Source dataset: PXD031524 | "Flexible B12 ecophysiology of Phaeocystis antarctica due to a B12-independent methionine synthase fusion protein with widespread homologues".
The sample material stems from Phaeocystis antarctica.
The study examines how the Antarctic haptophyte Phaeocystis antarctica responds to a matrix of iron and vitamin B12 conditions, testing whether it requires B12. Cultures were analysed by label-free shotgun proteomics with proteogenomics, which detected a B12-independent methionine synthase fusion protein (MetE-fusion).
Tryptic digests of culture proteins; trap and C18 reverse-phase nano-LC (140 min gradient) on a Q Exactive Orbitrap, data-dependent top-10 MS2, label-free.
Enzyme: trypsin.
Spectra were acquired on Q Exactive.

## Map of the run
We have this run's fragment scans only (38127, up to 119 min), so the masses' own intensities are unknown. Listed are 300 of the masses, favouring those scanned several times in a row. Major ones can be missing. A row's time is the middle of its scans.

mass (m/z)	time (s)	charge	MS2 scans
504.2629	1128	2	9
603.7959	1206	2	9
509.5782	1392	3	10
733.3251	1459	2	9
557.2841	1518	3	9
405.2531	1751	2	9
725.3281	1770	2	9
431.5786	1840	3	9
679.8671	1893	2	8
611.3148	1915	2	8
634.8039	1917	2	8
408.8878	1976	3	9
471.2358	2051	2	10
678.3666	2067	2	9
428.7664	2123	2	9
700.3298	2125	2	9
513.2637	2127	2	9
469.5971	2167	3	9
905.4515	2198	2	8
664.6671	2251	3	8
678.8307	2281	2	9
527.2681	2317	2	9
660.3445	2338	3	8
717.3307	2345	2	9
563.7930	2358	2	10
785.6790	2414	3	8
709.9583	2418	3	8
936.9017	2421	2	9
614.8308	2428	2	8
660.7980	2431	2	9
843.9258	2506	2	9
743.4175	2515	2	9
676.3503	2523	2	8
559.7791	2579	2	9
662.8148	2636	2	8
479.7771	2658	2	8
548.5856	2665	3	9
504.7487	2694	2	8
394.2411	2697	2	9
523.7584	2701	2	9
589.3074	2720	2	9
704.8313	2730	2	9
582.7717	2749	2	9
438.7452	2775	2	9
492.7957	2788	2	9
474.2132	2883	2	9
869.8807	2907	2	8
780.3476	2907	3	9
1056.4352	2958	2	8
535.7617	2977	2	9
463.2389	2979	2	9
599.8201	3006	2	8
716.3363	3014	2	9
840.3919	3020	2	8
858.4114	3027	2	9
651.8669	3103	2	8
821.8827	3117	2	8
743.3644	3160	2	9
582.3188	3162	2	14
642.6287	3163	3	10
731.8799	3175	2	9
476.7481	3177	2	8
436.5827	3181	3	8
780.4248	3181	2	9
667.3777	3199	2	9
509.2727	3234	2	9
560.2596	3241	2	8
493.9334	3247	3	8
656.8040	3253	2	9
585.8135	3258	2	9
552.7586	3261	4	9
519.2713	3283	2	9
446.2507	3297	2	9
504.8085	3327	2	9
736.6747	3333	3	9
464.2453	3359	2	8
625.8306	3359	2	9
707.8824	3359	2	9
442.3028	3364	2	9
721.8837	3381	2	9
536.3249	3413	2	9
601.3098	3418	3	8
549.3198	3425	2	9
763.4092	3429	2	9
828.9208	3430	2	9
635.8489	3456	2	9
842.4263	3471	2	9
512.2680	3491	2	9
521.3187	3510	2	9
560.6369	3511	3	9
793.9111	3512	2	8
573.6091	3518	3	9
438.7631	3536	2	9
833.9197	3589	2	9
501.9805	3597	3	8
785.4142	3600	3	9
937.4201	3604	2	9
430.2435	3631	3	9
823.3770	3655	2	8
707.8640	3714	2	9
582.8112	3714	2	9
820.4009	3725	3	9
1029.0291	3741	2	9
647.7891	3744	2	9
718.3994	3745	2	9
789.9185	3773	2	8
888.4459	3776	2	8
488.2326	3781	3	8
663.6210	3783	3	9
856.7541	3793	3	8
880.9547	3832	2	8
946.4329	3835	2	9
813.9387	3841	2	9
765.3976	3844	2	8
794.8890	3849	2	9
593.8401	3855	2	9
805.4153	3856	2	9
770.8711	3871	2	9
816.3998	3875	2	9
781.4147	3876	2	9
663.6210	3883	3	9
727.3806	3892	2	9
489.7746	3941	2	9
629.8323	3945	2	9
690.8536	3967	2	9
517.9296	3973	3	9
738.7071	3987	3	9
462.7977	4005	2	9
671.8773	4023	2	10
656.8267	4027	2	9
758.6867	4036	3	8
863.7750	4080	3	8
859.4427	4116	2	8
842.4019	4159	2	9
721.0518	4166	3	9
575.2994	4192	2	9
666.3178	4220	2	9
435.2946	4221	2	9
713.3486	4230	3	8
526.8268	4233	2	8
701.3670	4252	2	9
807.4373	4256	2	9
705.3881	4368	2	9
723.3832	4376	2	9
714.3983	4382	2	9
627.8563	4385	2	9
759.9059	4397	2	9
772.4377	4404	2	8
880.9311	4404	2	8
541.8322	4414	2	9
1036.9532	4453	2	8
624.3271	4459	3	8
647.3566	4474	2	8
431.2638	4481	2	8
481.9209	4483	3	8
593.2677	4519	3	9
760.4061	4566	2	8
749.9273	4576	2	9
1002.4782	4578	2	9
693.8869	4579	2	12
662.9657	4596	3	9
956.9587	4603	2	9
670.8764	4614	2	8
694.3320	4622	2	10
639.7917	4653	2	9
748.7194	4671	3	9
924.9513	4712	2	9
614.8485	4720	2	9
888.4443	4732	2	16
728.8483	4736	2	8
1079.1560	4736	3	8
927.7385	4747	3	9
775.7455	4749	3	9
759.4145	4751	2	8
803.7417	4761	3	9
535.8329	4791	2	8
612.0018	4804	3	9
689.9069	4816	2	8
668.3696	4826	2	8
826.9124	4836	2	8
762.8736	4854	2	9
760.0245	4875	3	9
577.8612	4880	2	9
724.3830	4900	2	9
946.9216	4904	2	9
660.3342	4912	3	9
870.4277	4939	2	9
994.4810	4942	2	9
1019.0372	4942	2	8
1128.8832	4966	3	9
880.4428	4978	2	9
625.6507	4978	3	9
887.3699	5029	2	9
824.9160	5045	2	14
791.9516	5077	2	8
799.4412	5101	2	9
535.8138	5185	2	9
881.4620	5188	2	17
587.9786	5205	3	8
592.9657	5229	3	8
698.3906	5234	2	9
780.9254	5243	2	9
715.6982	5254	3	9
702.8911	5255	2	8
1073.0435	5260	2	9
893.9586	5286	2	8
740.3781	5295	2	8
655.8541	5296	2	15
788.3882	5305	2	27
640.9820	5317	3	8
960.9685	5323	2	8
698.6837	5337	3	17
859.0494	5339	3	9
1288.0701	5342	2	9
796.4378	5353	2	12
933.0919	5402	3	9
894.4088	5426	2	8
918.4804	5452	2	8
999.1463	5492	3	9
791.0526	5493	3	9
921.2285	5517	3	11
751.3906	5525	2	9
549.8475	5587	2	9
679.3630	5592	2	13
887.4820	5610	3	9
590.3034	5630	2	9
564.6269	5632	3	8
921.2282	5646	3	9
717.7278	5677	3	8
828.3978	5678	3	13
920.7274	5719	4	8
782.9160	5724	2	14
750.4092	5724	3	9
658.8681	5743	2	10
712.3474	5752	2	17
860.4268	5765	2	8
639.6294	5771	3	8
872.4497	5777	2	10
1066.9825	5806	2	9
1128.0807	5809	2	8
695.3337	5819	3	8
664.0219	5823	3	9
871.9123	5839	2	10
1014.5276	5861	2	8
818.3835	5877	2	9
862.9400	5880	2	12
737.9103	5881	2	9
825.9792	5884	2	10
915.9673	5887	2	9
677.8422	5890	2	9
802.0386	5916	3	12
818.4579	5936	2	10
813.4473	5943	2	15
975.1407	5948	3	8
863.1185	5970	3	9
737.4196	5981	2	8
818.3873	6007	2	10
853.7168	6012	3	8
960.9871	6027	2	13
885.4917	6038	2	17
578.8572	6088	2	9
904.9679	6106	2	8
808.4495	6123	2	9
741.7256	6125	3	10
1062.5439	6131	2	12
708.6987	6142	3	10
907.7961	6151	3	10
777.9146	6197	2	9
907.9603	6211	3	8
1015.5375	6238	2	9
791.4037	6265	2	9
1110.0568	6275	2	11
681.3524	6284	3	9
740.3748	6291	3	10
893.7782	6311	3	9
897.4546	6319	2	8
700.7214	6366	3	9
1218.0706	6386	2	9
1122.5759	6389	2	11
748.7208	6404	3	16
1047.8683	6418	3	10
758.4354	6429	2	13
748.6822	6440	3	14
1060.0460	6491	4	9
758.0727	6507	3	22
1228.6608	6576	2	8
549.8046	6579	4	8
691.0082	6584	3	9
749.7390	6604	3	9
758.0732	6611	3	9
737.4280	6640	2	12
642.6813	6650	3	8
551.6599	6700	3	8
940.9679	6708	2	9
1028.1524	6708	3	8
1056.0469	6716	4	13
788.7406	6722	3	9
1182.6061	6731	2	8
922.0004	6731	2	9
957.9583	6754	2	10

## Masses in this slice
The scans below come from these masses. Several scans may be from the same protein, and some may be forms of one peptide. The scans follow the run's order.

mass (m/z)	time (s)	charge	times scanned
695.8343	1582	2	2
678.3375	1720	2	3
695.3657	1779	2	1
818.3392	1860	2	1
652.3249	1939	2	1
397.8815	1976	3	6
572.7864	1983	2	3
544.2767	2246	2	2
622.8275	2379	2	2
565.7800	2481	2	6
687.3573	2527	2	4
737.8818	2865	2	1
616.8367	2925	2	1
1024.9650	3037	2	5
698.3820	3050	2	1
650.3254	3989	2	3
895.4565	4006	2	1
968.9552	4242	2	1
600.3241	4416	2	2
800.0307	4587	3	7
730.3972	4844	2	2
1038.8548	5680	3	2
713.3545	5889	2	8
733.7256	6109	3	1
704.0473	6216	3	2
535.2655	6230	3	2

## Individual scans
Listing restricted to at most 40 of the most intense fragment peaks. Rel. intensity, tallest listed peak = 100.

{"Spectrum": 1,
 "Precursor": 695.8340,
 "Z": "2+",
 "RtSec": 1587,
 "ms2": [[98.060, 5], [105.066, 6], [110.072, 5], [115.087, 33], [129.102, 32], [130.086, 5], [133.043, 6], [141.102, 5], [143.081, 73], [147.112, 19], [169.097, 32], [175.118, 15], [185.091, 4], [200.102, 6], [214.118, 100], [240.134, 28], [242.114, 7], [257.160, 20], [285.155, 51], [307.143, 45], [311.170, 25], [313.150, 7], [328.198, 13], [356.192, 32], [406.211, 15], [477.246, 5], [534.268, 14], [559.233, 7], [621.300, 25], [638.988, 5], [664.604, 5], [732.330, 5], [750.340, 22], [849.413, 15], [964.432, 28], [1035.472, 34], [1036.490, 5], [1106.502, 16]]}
Peptide candidates:
- AAAAAADVESGAVC(+57.02)K, probability 99%
Source protein: Uncharacterized protein (PANT1444_LOCUS21314, A0A6T7U5I5)
Explained peaks: a2 at 115.09, y1-18 at 129.10, y1-17 at 130.09, imm. C(cam) at 133.04, b2 at 143.08, y1 at 147.11, b3 at 214.12, a4 at 257.16, b4 at 285.16, y2 at 307.14, a5 at 328.20, b5 at 356.19, y3 at 406.21, y4 at 477.25, y5 at 534.27, y6 at 621.30, y7-18 at 732.33, y7 at 750.34, y8 at 849.41, y9 at 964.43, y10 at 1035.47, y11 at 1106.50

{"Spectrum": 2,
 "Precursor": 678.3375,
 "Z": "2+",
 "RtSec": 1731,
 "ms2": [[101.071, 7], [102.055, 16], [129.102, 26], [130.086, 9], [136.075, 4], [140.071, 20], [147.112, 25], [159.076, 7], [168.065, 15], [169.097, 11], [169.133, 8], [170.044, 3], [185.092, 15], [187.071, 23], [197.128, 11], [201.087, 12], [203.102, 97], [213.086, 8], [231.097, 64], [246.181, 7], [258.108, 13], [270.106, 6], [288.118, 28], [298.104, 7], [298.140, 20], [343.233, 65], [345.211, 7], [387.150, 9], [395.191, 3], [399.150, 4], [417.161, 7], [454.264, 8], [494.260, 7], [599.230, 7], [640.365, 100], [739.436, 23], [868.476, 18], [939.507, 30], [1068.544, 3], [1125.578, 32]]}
Peptide candidates:
- EASAAASQAEHKR, probability 80%
Source protein: G domain-containing protein (PANT1444_LOCUS21960, A0A7S0I6D2), if the peptide is right
Explained peaks: imm. Q at 101.07, a1 at 102.06, b2 at 201.09, b3-18 at 270.11, b3 at 288.12, y5 at 640.37, y10 at 1068.54

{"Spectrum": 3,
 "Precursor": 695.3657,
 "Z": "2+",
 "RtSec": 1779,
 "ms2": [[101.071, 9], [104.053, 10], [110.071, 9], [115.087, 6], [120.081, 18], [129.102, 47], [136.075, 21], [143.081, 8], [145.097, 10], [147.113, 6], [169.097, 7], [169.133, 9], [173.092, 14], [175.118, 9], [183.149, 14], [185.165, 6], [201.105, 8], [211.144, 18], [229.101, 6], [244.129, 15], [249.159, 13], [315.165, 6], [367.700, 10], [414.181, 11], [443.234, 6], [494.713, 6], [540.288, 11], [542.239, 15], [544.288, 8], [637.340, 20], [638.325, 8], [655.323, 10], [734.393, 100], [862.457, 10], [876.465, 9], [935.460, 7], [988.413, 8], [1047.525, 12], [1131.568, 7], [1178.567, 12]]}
Peptide candidates:
- TAAAAQTAAQTLGSK, probability 90%
Source protein: Bestrophin homolog (PANT1444_LOCUS20917, A0A7S0NG20)
Explained peaks: imm. Q at 101.07, y1-18 at 129.10, a2 at 145.10, y1 at 147.11, b2 at 173.09, b3 at 244.13, b4 at 315.17

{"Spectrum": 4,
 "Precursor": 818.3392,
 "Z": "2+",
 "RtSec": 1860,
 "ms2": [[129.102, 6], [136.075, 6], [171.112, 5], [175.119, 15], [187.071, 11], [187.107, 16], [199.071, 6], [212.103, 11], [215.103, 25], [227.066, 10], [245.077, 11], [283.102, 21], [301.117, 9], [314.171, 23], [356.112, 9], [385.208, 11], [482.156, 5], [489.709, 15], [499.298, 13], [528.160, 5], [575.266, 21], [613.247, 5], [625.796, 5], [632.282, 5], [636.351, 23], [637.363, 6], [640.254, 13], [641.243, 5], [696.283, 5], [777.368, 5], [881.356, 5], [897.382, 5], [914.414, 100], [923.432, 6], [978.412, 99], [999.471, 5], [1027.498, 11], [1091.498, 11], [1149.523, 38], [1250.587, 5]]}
Peptide candidates:
- EDEGNLPNANM(+15.99)EMR, probability 50%
- EDEGNLPNANMEM(+15.99)R, probability 35%
Source protein: coproporphyrinogen oxidase (PANT1444_LOCUS7953, A0A7S0EH10)
Explained peaks under the best match: y1 at 175.12, b2-18 at 227.07, b2 at 245.08, b3-18 at 356.11, y8^2+ at 489.71, b5-17 at 528.16, y5-64 at 632.28, b6-18 at 640.25, b6-17 at 641.24, y5 at 696.28, y7 at 881.36, y8-64 at 914.41, y8 at 978.41, y9-64 at 1027.50, y9 at 1091.50

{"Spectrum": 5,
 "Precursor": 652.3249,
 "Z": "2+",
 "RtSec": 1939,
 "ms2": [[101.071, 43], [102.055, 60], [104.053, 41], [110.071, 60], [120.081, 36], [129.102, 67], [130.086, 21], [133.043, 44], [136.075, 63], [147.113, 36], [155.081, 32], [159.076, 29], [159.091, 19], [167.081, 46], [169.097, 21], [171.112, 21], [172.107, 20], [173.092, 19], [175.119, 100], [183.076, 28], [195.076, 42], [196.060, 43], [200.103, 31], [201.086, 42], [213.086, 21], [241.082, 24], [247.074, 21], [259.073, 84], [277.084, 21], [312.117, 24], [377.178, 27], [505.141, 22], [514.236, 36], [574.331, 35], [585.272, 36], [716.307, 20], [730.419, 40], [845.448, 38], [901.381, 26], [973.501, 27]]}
Peptide candidates:
- LGC(+57.02)GADGVASIQR, probability 99%
Source protein: Protein kinase domain-containing protein (PANT1444_LOCUS12083, A0A7S0HKM8)
Explained peaks: imm. Q at 101.07, imm. C(cam) at 133.04, b2 at 171.11, y1 at 175.12, y5 at 574.33, y7 at 730.42, y8 at 845.45, y10 at 973.50

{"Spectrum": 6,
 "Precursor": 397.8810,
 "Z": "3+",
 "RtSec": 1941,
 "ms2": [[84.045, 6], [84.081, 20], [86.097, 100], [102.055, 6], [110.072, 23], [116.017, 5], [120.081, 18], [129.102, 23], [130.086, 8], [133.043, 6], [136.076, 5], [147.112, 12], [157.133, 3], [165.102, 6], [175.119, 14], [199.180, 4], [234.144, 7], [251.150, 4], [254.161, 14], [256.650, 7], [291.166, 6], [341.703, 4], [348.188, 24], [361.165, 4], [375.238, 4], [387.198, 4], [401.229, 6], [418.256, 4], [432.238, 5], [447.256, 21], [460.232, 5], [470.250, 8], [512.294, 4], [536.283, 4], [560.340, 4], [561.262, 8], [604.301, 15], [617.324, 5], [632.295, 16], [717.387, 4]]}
Peptide candidates:
- RPFC(+57.02)AIVGGSK, probability 99%
Source protein: Phosphoglycerate kinase (PANT1444_LOCUS16923, A0A7S0F4H3)
Explained peaks: imm. K-17 at 84.08, imm. L/I at 86.10, imm. F at 120.08, y1-18 at 129.10, y1-17 at 130.09, imm. C(cam) at 133.04, y1 at 147.11, y2 at 234.14, b2 at 254.16, y3 at 291.17, y4 at 348.19, y8-18^2+ at 387.20, b3 at 401.23, y5 at 447.26, y6 at 560.34, b4 at 561.26, a5 at 604.30, b5 at 632.30

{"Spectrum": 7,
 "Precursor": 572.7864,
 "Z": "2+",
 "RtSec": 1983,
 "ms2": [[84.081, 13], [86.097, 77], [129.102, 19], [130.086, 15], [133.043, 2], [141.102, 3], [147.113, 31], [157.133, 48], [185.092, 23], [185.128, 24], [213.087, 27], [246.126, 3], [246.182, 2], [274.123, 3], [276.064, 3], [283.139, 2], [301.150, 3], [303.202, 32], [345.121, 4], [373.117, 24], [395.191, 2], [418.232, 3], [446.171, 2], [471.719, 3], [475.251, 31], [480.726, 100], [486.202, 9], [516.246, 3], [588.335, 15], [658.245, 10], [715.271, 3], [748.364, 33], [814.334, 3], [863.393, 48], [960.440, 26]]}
Peptide candidates:
- LAPDC(+57.02)IGDGVK, probability 99%
Source protein: Phosphoglycerate kinase (PANT1444_LOCUS16923, A0A7S0F4H3)
Explained peaks: imm. K-17 at 84.08, imm. L/I at 86.10, y1-18 at 129.10, y1-17 at 130.09, imm. C(cam) at 133.04, y1 at 147.11, a2 at 157.13, internal PD-28 at 185.09, b2 at 185.13, internal PD at 213.09, internal C(+57.02)I-28 at 246.13, y2 at 246.18, internal C(+57.02)I at 274.12, internal DC(+57.02) at 276.06, y3 at 303.20, internal PDC(+57.02) at 373.12, y4 at 418.23, internal DC(+57.02)IG at 446.17, y9-18^2+ at 471.72, y5 at 475.25, y9^2+ at 480.73, internal PDC(+57.02)I at 486.20, y10^2+ at 516.25, y6 at 588.34, internal PDC(+57.02)IGD at 658.25, y7 at 748.36, y8 at 863.39, y9 at 960.44

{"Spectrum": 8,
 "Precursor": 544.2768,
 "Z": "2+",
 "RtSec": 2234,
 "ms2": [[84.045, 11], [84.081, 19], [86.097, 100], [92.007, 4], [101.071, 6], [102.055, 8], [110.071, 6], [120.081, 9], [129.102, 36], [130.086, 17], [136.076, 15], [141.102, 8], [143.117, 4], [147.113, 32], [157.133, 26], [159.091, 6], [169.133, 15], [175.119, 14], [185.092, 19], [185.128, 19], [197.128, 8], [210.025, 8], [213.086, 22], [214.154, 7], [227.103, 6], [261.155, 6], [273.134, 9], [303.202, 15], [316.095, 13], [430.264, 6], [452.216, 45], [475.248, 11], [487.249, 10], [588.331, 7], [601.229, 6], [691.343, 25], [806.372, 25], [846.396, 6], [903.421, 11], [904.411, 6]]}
Against scan 7, this peptide measures about 57.02 Da lighter. Shared peaks include scan 7's b2, y1, y3, y5 and y6. Moved by the same mass, divided by the ion's charge: that scan's y7 to 691.34, y8 to 806.37, y9 to 903.42, y9^2+ to 452.22.
Peptide candidates:
- LAPDCIGDGVK, probability 99%
Source protein: Phosphoglycerate kinase (PANT1444_LOCUS16923, A0A7S0F4H3)
Explained peaks: imm. K-17 at 84.08, imm. L/I at 86.10, y1-18 at 129.10, y1-17 at 130.09, y1 at 147.11, a2 at 157.13, internal PD-28 at 185.09, b2 at 185.13, internal PD at 213.09, y3 at 303.20, internal PDC at 316.10, y9^2+ at 452.22, y5 at 475.25, y6 at 588.33, internal PDCIGD at 601.23, y7 at 691.34, y8 at 806.37, y9 at 903.42

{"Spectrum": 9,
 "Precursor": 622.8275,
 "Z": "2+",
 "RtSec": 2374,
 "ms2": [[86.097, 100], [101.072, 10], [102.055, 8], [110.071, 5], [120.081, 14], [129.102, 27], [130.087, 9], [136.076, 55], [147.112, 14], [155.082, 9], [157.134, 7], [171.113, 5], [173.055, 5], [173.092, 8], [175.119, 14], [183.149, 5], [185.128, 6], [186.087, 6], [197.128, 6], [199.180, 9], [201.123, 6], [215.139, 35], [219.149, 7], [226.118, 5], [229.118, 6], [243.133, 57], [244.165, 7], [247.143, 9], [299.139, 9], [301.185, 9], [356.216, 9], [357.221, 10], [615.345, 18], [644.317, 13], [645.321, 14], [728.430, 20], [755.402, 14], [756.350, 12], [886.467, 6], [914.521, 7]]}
Peptide candidates:
- DGGTSVIGGSLGPK, probability 99%
Source protein: Uncharacterized protein (PANT1444_LOCUS16480, A0A7S0F2U2)
Explained peaks: imm. L/I at 86.10, y1-18 at 129.10, y1-17 at 130.09, y1 at 147.11, b2 at 173.06, y2 at 244.17, y3 at 301.19, y7 at 615.35, y8 at 728.43, y10 at 914.52

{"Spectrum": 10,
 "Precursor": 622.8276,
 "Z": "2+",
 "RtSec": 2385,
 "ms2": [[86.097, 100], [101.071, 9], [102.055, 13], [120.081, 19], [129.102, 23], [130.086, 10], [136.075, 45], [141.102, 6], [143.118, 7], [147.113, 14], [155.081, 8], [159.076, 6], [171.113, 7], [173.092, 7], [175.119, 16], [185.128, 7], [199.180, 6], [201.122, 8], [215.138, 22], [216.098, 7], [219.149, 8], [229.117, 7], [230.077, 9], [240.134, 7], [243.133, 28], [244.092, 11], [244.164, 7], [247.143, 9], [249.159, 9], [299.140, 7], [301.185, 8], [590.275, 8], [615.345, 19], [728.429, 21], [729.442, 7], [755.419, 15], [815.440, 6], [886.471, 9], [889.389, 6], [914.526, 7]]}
The same precursor as scan 9 and at about the same time. Shared peaks include scan 9's y1, y2, y3, y7, y8 and y10.
Peptide candidates:
- DGGTSVIGGSLGPK, probability 99%
Source protein: Uncharacterized protein (PANT1444_LOCUS16480, A0A7S0F2U2)
Explained peaks: imm. L/I at 86.10, y1-18 at 129.10, y1-17 at 130.09, y1 at 147.11, internal GGT at 216.10, b3 at 230.08, y2 at 244.16, y3 at 301.19, y7 at 615.35, y8 at 728.43, y10 at 914.53

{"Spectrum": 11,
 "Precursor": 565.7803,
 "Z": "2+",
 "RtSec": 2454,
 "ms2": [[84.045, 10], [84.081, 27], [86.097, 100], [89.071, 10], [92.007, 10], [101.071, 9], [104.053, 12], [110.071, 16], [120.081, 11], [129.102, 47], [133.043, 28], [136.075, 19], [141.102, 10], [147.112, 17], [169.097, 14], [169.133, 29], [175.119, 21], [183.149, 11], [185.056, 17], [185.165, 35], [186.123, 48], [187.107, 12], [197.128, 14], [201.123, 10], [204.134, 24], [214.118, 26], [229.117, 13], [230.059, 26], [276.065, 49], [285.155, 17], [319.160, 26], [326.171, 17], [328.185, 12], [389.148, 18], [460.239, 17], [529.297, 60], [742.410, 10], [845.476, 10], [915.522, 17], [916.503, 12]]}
Peptide candidates:
- C(+57.02)DLNVPLDGK, probability 99%
Source protein: Phosphoglycerate kinase (PANT1444_LOCUS16923, A0A7S0F4H3)
Explained peaks: imm. K-17 at 84.08, imm. L/I at 86.10, y1-18 at 129.10, a1 at 133.04, y1 at 147.11, y2-18 at 186.12, y2-17 at 187.11, y2 at 204.13, b2 at 276.07, y3 at 319.16, internal PLD at 326.17, b3 at 389.15, y5 at 529.30, y7 at 742.41

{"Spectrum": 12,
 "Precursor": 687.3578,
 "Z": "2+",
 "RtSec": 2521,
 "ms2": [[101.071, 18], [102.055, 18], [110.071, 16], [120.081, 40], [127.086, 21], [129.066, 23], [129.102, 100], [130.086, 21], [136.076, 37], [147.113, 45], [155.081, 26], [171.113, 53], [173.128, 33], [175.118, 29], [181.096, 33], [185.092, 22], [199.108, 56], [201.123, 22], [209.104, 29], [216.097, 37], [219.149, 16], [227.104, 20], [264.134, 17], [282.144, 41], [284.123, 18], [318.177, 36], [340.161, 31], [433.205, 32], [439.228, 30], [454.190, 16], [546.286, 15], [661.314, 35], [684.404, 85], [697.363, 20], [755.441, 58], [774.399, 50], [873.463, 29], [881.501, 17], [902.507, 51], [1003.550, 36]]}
Peptide candidates: unidentified
Part of the spectrum fits: TNGPEVIDIDGNK/2 at m/z 686.34, with y1 at 147.11, b2 at 216.10, y3 at 318.18, y4 at 433.21, y5 at 546.29, y6 at 661.31, y7 at 774.40, y8 at 873.46

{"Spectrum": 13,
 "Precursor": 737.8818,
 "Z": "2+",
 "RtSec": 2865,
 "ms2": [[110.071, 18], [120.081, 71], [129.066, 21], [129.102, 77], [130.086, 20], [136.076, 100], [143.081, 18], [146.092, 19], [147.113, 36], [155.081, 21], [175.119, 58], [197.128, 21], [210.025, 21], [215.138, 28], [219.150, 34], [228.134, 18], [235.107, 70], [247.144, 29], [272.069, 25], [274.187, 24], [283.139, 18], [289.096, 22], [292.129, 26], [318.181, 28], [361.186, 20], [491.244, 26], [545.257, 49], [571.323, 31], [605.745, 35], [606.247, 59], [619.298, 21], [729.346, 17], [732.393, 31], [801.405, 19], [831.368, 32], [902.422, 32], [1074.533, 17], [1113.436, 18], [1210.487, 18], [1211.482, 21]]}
Peptide candidates:
- VFAAALAGAGTPEGDK, probability 90%
Source protein: very-long-chain (3R)-3-hydroxyacyl-CoA dehydratase (PANT1444_LOCUS19304, A0A7S0I1D9)
Explained peaks: imm. F at 120.08, y1-18 at 129.10, y1-17 at 130.09, y1 at 147.11, a2 at 219.15, b2 at 247.14, b3 at 318.18, internal FAAA at 361.19, y5 at 545.26, y10 at 902.42

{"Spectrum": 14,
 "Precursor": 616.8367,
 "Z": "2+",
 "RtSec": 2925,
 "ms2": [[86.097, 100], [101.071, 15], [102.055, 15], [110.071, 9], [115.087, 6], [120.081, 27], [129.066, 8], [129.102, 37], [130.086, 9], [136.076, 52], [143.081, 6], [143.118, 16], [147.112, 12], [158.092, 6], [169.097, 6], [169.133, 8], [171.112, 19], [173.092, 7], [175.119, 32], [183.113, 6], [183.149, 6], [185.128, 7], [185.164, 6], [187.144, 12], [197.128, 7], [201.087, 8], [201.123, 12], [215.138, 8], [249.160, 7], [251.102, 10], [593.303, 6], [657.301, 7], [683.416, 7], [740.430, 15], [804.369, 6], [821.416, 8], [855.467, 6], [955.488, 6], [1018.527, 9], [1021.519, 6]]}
Peptide candidates:
- LTYDGPLAVQR, probability 99%
Source protein: protein disulfide-isomerase (PANT1444_LOCUS3123, A0A7S0H903)
Explained peaks: imm. L/I at 86.10, imm. Q at 101.07, imm. Y at 136.08, internal AV-28 at 143.12, y1-17 at 158.09, internal AV at 171.11, y1 at 175.12, internal LA at 185.13, a2 at 187.14, b2-18 at 197.13, b2 at 215.14, y6 at 683.42, y7 at 740.43, y8 at 855.47, y9 at 1018.53

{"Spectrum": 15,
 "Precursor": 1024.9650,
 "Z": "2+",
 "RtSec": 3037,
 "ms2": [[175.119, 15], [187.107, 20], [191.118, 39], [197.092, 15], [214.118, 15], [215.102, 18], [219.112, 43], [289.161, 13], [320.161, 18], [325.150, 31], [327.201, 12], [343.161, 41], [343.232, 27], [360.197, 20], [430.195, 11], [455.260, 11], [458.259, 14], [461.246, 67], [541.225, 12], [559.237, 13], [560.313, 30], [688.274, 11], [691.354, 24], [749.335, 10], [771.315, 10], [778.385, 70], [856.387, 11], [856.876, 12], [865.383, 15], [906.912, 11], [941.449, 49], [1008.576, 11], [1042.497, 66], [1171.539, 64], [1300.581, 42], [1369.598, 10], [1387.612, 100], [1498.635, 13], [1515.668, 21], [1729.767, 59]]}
Peptide candidates:
- AFTP(+15.99)TQSEETYSMVTANR, probability 99%
Source protein: Photosystem II D2 protein (psbD, G9FIC0)
Explained peaks: y1 at 175.12, internal TP(+15.99)-28 at 187.11, a2 at 191.12, internal TP(+15.99)-18 at 197.09, internal TP(+15.99) at 215.10, b2 at 219.11, y2 at 289.16, b3 at 320.16, internal P(+15.99)TQ-18 at 325.15, internal P(+15.99)TQ at 343.16, y3 at 360.20, internal P(+15.99)TQS at 430.20, y4 at 461.25, internal P(+15.99)TQSE at 559.24, y5 at 560.31, internal P(+15.99)TQSEE at 688.27, y6 at 691.35, y7 at 778.39, y15-18^2+ at 856.39, y15-17^2+ at 856.88, y15^2+ at 865.38, y16-18^2+ at 906.91, y8 at 941.45, y9 at 1042.50, y10 at 1171.54, y11 at 1300.58, y12-18 at 1369.60, y12 at 1387.61, y13-17 at 1498.64, y13 at 1515.67, y15 at 1729.77

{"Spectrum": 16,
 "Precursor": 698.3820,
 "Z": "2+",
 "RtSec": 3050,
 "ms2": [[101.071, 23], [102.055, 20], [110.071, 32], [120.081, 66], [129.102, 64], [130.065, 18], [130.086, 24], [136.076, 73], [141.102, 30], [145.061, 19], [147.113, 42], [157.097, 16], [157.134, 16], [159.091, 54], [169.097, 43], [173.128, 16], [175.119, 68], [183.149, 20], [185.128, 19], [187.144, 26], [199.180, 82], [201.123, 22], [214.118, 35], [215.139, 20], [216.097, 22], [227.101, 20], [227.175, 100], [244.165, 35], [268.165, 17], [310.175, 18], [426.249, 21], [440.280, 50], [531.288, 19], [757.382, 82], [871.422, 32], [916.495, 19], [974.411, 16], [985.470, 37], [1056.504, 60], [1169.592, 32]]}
Peptide candidates:
- LLIANNPELAGDR, probability 99%
Source protein: Translation initiation factor IF2/IF5 domain-containing protein (PANT1444_LOCUS20296, A0A7S0I400)
Explained peaks: imm. E at 102.06, y1 at 175.12, a2 at 199.18, b2 at 227.18, y5 at 531.29, y7 at 757.38, y8 at 871.42, y9 at 985.47, y10 at 1056.50, y11 at 1169.59

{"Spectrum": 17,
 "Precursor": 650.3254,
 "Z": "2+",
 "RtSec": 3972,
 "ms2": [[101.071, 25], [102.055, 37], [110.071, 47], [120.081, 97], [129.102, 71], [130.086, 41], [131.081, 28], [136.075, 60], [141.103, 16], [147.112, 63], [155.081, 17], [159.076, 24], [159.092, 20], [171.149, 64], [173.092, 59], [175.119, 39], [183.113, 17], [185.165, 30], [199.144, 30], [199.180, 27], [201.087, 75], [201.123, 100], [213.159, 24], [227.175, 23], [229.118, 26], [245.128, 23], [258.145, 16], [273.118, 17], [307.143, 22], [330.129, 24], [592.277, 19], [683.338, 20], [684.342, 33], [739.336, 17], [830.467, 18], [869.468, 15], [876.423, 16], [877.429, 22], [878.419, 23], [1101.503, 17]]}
Peptide candidates:
- VVFTNFGDIC(+57.02)K, probability 99%
Source protein: Translation initiation factor IF2/IF5 domain-containing protein (PANT1444_LOCUS20296, A0A7S0I400)
Explained peaks: imm. F at 120.08, y1-18 at 129.10, y1-17 at 130.09, y1 at 147.11, a2 at 171.15, b2 at 199.14, y2 at 307.14, y5 at 592.28, y9 at 1101.50

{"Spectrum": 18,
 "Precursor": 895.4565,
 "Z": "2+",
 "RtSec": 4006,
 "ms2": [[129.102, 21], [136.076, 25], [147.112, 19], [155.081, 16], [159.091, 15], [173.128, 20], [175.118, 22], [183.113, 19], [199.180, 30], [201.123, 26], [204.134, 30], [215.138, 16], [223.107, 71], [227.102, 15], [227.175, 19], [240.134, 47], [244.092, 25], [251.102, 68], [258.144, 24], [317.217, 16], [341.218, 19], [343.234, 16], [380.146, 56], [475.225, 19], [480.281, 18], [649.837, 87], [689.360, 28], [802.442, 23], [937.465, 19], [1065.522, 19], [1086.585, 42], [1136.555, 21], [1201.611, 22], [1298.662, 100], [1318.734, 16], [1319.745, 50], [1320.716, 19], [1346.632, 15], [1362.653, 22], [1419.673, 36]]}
Peptide candidates:
- VTGLGPEAQEAQEYLGK, probability 99%
Source protein: Acyl-[acyl-carrier-protein] desaturase (PANT1444_LOCUS9901, A0A7S0HL64)
Explained peaks: y1-18 at 129.10, imm. Y at 136.08, y1 at 147.11, a2 at 173.13, b2-18 at 183.11, b2 at 201.12, y2 at 204.13, b3-18 at 240.13, b3 at 258.14, y3 at 317.22, y4 at 480.28, y8 at 937.47, y9 at 1065.52, y10 at 1136.56, y12 at 1362.65, y13 at 1419.67

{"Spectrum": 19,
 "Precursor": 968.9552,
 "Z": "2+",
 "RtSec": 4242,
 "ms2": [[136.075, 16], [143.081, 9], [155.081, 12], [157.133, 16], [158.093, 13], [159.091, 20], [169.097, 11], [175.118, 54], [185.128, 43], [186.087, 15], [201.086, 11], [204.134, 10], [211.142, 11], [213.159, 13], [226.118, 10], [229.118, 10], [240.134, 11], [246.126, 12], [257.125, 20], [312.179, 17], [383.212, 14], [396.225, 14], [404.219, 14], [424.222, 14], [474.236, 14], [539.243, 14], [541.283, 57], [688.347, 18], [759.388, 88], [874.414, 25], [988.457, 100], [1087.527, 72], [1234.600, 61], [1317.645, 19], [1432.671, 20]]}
Peptide candidates:
- LAANADM(+15.99)FVNDAFGTAHR, probability 99%
Source protein: Phosphoglycerate kinase (PANT1444_LOCUS16923, A0A7S0F4H3)
Explained peaks: internal AA at 143.08, a2 at 157.13, y1-17 at 158.09, y1 at 175.12, b2 at 185.13, internal AN at 186.09, internal AAN at 257.13, y2 at 312.18, y3 at 383.21, b5-17 at 424.22, b6-17 at 539.24, y5 at 541.28, y6 at 688.35, y7 at 759.39, y8 at 874.41, y9 at 988.46, y10 at 1087.53, y11 at 1234.60

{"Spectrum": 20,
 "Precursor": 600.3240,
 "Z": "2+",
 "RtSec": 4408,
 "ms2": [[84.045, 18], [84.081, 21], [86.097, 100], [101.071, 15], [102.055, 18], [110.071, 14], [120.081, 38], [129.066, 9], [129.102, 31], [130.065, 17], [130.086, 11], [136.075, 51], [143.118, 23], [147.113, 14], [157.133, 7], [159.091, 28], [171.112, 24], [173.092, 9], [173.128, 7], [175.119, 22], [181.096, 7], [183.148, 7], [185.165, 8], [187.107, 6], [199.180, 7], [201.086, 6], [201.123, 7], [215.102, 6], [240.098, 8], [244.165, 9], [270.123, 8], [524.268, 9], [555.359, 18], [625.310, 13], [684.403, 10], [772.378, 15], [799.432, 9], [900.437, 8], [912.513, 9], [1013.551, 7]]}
Peptide candidates:
- WTLDEPAVLR, probability 99%
Source protein: Cysteinyl-tRNA synthetase class Ia DALR domain-containing protein (PANT1444_LOCUS11979, A0A7S0HN94)
Explained peaks: imm. E-18 at 84.05, imm. L/I at 86.10, imm. E at 102.06, imm. W at 159.09, y1 at 175.12, b2-18 at 270.12, y5 at 555.36, y6 at 684.40, y7 at 799.43, y8 at 912.51, y9 at 1013.55

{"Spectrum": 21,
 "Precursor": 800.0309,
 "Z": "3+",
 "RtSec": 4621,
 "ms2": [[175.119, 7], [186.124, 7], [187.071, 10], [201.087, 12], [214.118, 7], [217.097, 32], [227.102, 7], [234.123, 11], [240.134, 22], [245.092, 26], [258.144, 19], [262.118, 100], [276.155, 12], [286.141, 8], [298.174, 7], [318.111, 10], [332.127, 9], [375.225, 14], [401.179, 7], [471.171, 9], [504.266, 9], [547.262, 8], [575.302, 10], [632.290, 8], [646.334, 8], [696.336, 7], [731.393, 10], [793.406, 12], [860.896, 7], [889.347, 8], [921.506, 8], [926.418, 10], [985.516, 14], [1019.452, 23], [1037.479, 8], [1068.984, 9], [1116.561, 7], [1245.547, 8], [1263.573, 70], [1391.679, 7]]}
Peptide candidates:
- FNVGEMAEEKPEEDFAAEVEK, probability 99%
Source protein: Elongation factor Ts (PANT1444_LOCUS9675, A0A7S0EL87)
Explained peaks: internal NV-28 at 186.12, internal GE at 187.07, internal AE at 201.09, internal NV at 214.12, internal PE at 227.10, a2 at 234.12, b2-17 at 245.09, y2-18 at 258.14, b2 at 262.12, y2 at 276.16, internal VGE at 286.14, internal GEM at 318.11, internal EMA at 332.13, y3 at 375.23, b4-17 at 401.18, internal PEED at 471.17, y4 at 504.27, y5 at 575.30, y11^2+ at 632.29, y6 at 646.33, y12^2+ at 696.34, y7 at 793.41, y15^2+ at 860.90, y16^2+ at 926.42, y18^2+ at 1019.45, y9 at 1037.48, y19^2+ at 1068.98, y11 at 1263.57, y12 at 1391.68

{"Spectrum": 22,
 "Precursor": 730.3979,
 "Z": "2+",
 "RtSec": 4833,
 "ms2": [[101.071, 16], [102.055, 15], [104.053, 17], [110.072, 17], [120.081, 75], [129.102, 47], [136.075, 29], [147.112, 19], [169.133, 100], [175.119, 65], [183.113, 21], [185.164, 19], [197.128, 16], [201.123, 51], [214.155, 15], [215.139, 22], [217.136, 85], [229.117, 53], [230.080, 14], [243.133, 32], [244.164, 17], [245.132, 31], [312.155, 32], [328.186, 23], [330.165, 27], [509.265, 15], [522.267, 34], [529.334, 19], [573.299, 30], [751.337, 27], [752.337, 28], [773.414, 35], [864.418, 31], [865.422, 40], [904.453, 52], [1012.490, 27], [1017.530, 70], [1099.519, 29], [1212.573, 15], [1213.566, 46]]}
Peptide candidates:
- IESILMSLPETAR, probability 99%
Source protein: coproporphyrinogen oxidase (PANT1444_LOCUS7953, A0A7S0EH10)
Explained peaks: imm. E at 102.06, imm. M at 104.05, y1 at 175.12, a2 at 215.14, b2 at 243.13, b3-18 at 312.16, b3 at 330.17, y5 at 573.30, y7 at 773.41, y8 at 904.45, y9 at 1017.53

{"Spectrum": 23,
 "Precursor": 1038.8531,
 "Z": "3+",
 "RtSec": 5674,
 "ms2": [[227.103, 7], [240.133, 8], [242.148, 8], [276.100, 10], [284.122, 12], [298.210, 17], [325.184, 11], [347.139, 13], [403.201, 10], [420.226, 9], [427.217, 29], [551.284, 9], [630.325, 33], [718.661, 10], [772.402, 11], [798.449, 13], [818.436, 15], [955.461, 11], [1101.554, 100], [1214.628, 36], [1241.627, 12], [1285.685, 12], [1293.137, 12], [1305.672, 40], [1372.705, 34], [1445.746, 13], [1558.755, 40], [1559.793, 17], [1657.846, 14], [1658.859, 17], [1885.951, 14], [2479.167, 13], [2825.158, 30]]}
Peptide candidates:
- ALAM(+15.99)QVAAC(+57.02)PTVEVVDASAIPADWVEKEK, probability 90%
Source protein: Elongation factor Ts (PANT1444_LOCUS9675, A0A7S0EL87)
Explained peaks: internal VAA at 242.15, internal M(+15.99)Q at 276.10, internal PAD at 284.12, internal AM(+15.99)Q at 347.14, b4 at 403.20, internal PTVE at 427.22, y9^2+ at 551.28, b6 at 630.33, b8 at 772.40, y6 at 818.44, y9 at 1101.55, y10 at 1214.63, y11 at 1285.69, y12 at 1372.71, y14 at 1558.76, y15 at 1657.85, y15 iso1 at 1658.86, y17 at 1885.95

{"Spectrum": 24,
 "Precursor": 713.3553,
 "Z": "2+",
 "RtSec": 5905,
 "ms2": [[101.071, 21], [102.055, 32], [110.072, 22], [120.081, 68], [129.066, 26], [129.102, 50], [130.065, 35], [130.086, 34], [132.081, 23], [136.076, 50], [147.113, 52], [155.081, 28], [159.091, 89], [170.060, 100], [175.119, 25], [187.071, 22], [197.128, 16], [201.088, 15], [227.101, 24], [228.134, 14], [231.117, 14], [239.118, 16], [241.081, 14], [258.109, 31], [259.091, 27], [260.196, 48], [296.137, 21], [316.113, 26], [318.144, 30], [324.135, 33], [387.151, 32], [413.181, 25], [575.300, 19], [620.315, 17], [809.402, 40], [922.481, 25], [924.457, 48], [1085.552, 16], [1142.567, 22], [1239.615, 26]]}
Peptide candidates: no confident match

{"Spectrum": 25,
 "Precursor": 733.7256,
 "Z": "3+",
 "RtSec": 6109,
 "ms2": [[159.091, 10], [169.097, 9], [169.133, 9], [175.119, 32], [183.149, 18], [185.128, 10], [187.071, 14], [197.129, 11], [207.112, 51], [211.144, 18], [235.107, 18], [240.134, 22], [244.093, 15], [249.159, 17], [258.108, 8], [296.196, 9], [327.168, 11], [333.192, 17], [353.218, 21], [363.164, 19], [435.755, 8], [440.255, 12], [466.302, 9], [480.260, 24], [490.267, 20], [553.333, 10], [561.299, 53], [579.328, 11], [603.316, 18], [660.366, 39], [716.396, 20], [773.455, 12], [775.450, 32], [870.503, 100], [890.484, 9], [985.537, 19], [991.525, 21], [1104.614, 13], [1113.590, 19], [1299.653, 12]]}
Peptide candidates:
- IYSPAALIAGEGADPLVASIDR, probability 99%
Source protein: Sec16 Sec23-binding domain-containing protein (PANT1444_LOCUS15720, A0A6T7T6A7)
Explained peaks: internal PA at 169.10, y1 at 175.12, internal PL-28 at 183.15, internal AL at 185.13, internal GE at 187.07, internal PL at 211.14, internal PAA at 240.13, internal GEG at 244.09, a2 at 249.16, internal AGE at 258.11, internal SPAA at 327.17, internal PAAL at 353.22, y8^2+ at 435.76, internal PAALI at 466.30, y4 at 490.27, y5 at 561.30, b6 at 603.32, y6 at 660.37, b7 at 716.40, y7 at 773.46, y8 at 870.50, y9 at 985.54, y11 at 1113.59, y13 at 1299.65

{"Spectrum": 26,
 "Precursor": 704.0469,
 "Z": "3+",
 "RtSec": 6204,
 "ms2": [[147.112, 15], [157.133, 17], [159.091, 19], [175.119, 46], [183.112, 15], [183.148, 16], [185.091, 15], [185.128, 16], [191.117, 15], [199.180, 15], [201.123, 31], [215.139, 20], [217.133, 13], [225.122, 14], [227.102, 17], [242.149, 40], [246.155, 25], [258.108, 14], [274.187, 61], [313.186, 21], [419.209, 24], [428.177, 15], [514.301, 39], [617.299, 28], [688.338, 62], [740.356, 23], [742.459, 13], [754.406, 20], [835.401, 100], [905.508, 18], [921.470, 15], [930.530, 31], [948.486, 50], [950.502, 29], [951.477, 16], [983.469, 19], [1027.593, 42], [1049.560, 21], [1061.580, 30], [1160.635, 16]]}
Peptide candidates:
- LQAPSGDAPLVLLFANQEAR, probability 99%
Source protein: Uncharacterized protein (PANT1444_LOCUS13363, A0A7S0HQT4)
Explained peaks: y1 at 175.12, internal PS at 185.09, b2-17 at 225.12, b2 at 242.15, y2 at 246.16, internal QE at 258.11, b3 at 313.19, internal PSGDA at 428.18, y5 at 617.30, y6 at 688.34, b8 at 740.36, y7 at 835.40, y8 at 948.49, b11 at 1049.56, y9 at 1061.58, y10 at 1160.64

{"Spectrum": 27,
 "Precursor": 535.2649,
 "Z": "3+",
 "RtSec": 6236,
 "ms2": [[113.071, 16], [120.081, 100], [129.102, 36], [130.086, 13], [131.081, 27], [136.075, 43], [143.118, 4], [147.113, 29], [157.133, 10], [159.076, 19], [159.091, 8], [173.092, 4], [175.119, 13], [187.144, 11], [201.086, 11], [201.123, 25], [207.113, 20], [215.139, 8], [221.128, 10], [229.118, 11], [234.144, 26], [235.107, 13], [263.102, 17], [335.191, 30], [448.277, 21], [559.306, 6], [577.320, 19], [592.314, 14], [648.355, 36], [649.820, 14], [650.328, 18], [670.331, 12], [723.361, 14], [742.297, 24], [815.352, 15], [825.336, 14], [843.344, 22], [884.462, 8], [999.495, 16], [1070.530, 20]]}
Peptide candidates: no reliable match

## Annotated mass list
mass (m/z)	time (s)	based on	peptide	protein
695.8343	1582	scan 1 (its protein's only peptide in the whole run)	AAAAAADVESGAVC(+57.02)K	Uncharacterized protein (A0A6T7U5I5) (rests on one peptide)
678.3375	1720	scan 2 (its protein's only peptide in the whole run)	EASAAASQAEHKR (uncertain)	G domain-containing protein (A0A7S0I6D2), if the peptide is right (rests on one peptide)
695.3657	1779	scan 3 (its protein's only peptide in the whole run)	TAAAAQTAAQTLGSK	Bestrophin homolog (A0A7S0NG20) (rests on one peptide)
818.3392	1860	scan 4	EDEGNLPNANM(+15.99)EMR (site uncertain)	coproporphyrinogen oxidase (A0A7S0EH10)
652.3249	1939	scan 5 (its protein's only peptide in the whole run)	LGC(+57.02)GADGVASIQR	Protein kinase domain-containing protein (A0A7S0HKM8) (rests on one peptide)
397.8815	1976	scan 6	RPFC(+57.02)AIVGGSK	Phosphoglycerate kinase (A0A7S0F4H3)
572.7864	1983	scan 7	LAPDC(+57.02)IGDGVK	Phosphoglycerate kinase (A0A7S0F4H3)
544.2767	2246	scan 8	LAPDCIGDGVK	Phosphoglycerate kinase (A0A7S0F4H3)
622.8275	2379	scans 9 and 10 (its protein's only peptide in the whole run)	DGGTSVIGGSLGPK	Uncharacterized protein (A0A7S0F2U2) (rests on one peptide)
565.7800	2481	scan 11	C(+57.02)DLNVPLDGK	Phosphoglycerate kinase (A0A7S0F4H3)
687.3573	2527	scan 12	no label	-
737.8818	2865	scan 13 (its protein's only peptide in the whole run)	VFAAALAGAGTPEGDK	very-long-chain (3R)-3-hydroxyacyl-CoA dehydratase (A0A7S0I1D9) (rests on one peptide)
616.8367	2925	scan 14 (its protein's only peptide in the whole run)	LTYDGPLAVQR	protein disulfide-isomerase (A0A7S0H903) (rests on one peptide)
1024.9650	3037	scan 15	AFTP(+15.99)TQSEETYSMVTANR	psbD
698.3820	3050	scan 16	LLIANNPELAGDR	Translation initiation factor IF2/IF5 domain-containing protein (A0A7S0I400)
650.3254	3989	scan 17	VVFTNFGDIC(+57.02)K	Translation initiation factor IF2/IF5 domain-containing protein (A0A7S0I400)
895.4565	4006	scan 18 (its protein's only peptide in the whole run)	VTGLGPEAQEAQEYLGK	Acyl-[acyl-carrier-protein] desaturase (A0A7S0HL64) (rests on one peptide)
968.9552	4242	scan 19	LAANADM(+15.99)FVNDAFGTAHR	Phosphoglycerate kinase (A0A7S0F4H3)
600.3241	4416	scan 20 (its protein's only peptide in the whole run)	WTLDEPAVLR	Cysteinyl-tRNA synthetase class Ia DALR domain-containing protein (A0A7S0HN94) (rests on one peptide)
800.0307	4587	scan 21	FNVGEMAEEKPEEDFAAEVEK	Elongation factor Ts (A0A7S0EL87)
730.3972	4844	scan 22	IESILMSLPETAR	coproporphyrinogen oxidase (A0A7S0EH10)
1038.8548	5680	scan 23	ALAM(+15.99)QVAAC(+57.02)PTVEVVDASAIPADWVEKEK	Elongation factor Ts (A0A7S0EL87)
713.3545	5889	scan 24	no label	-
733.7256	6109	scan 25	IYSPAALIAGEGADPLVASIDR	Sec16 Sec23-binding domain-containing protein (A0A6T7T6A7)
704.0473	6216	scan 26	LQAPSGDAPLVLLFANQEAR	Uncharacterized protein (A0A7S0HQT4)
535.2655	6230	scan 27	no label	-

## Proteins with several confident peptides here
- Scans 4 and 22: 2 peptides of coproporphyrinogen oxidase (PANT1444_LOCUS7953, A0A7S0EH10). These scans cover residues 84-97 and 359-371 of its 398 residues.
- Scans 6, 7, 8, 11 and 19: 4 peptides of Phosphoglycerate kinase (PANT1444_LOCUS16923, A0A7S0F4H3). These scans cover residues 58-67, 128-138, 172-189 and 226-236 of its 436 residues.
- Scans 16 and 17: 2 peptides of Translation initiation factor IF2/IF5 domain-containing protein (PANT1444_LOCUS20296, A0A7S0I400). These scans cover residues 225-237 and 255-265 of its 370 residues.
- Scans 21 and 23: 2 peptides of Elongation factor Ts (PANT1444_LOCUS9675, A0A7S0EL87). These scans cover residues 147-175 and 245-265 of its 270 residues.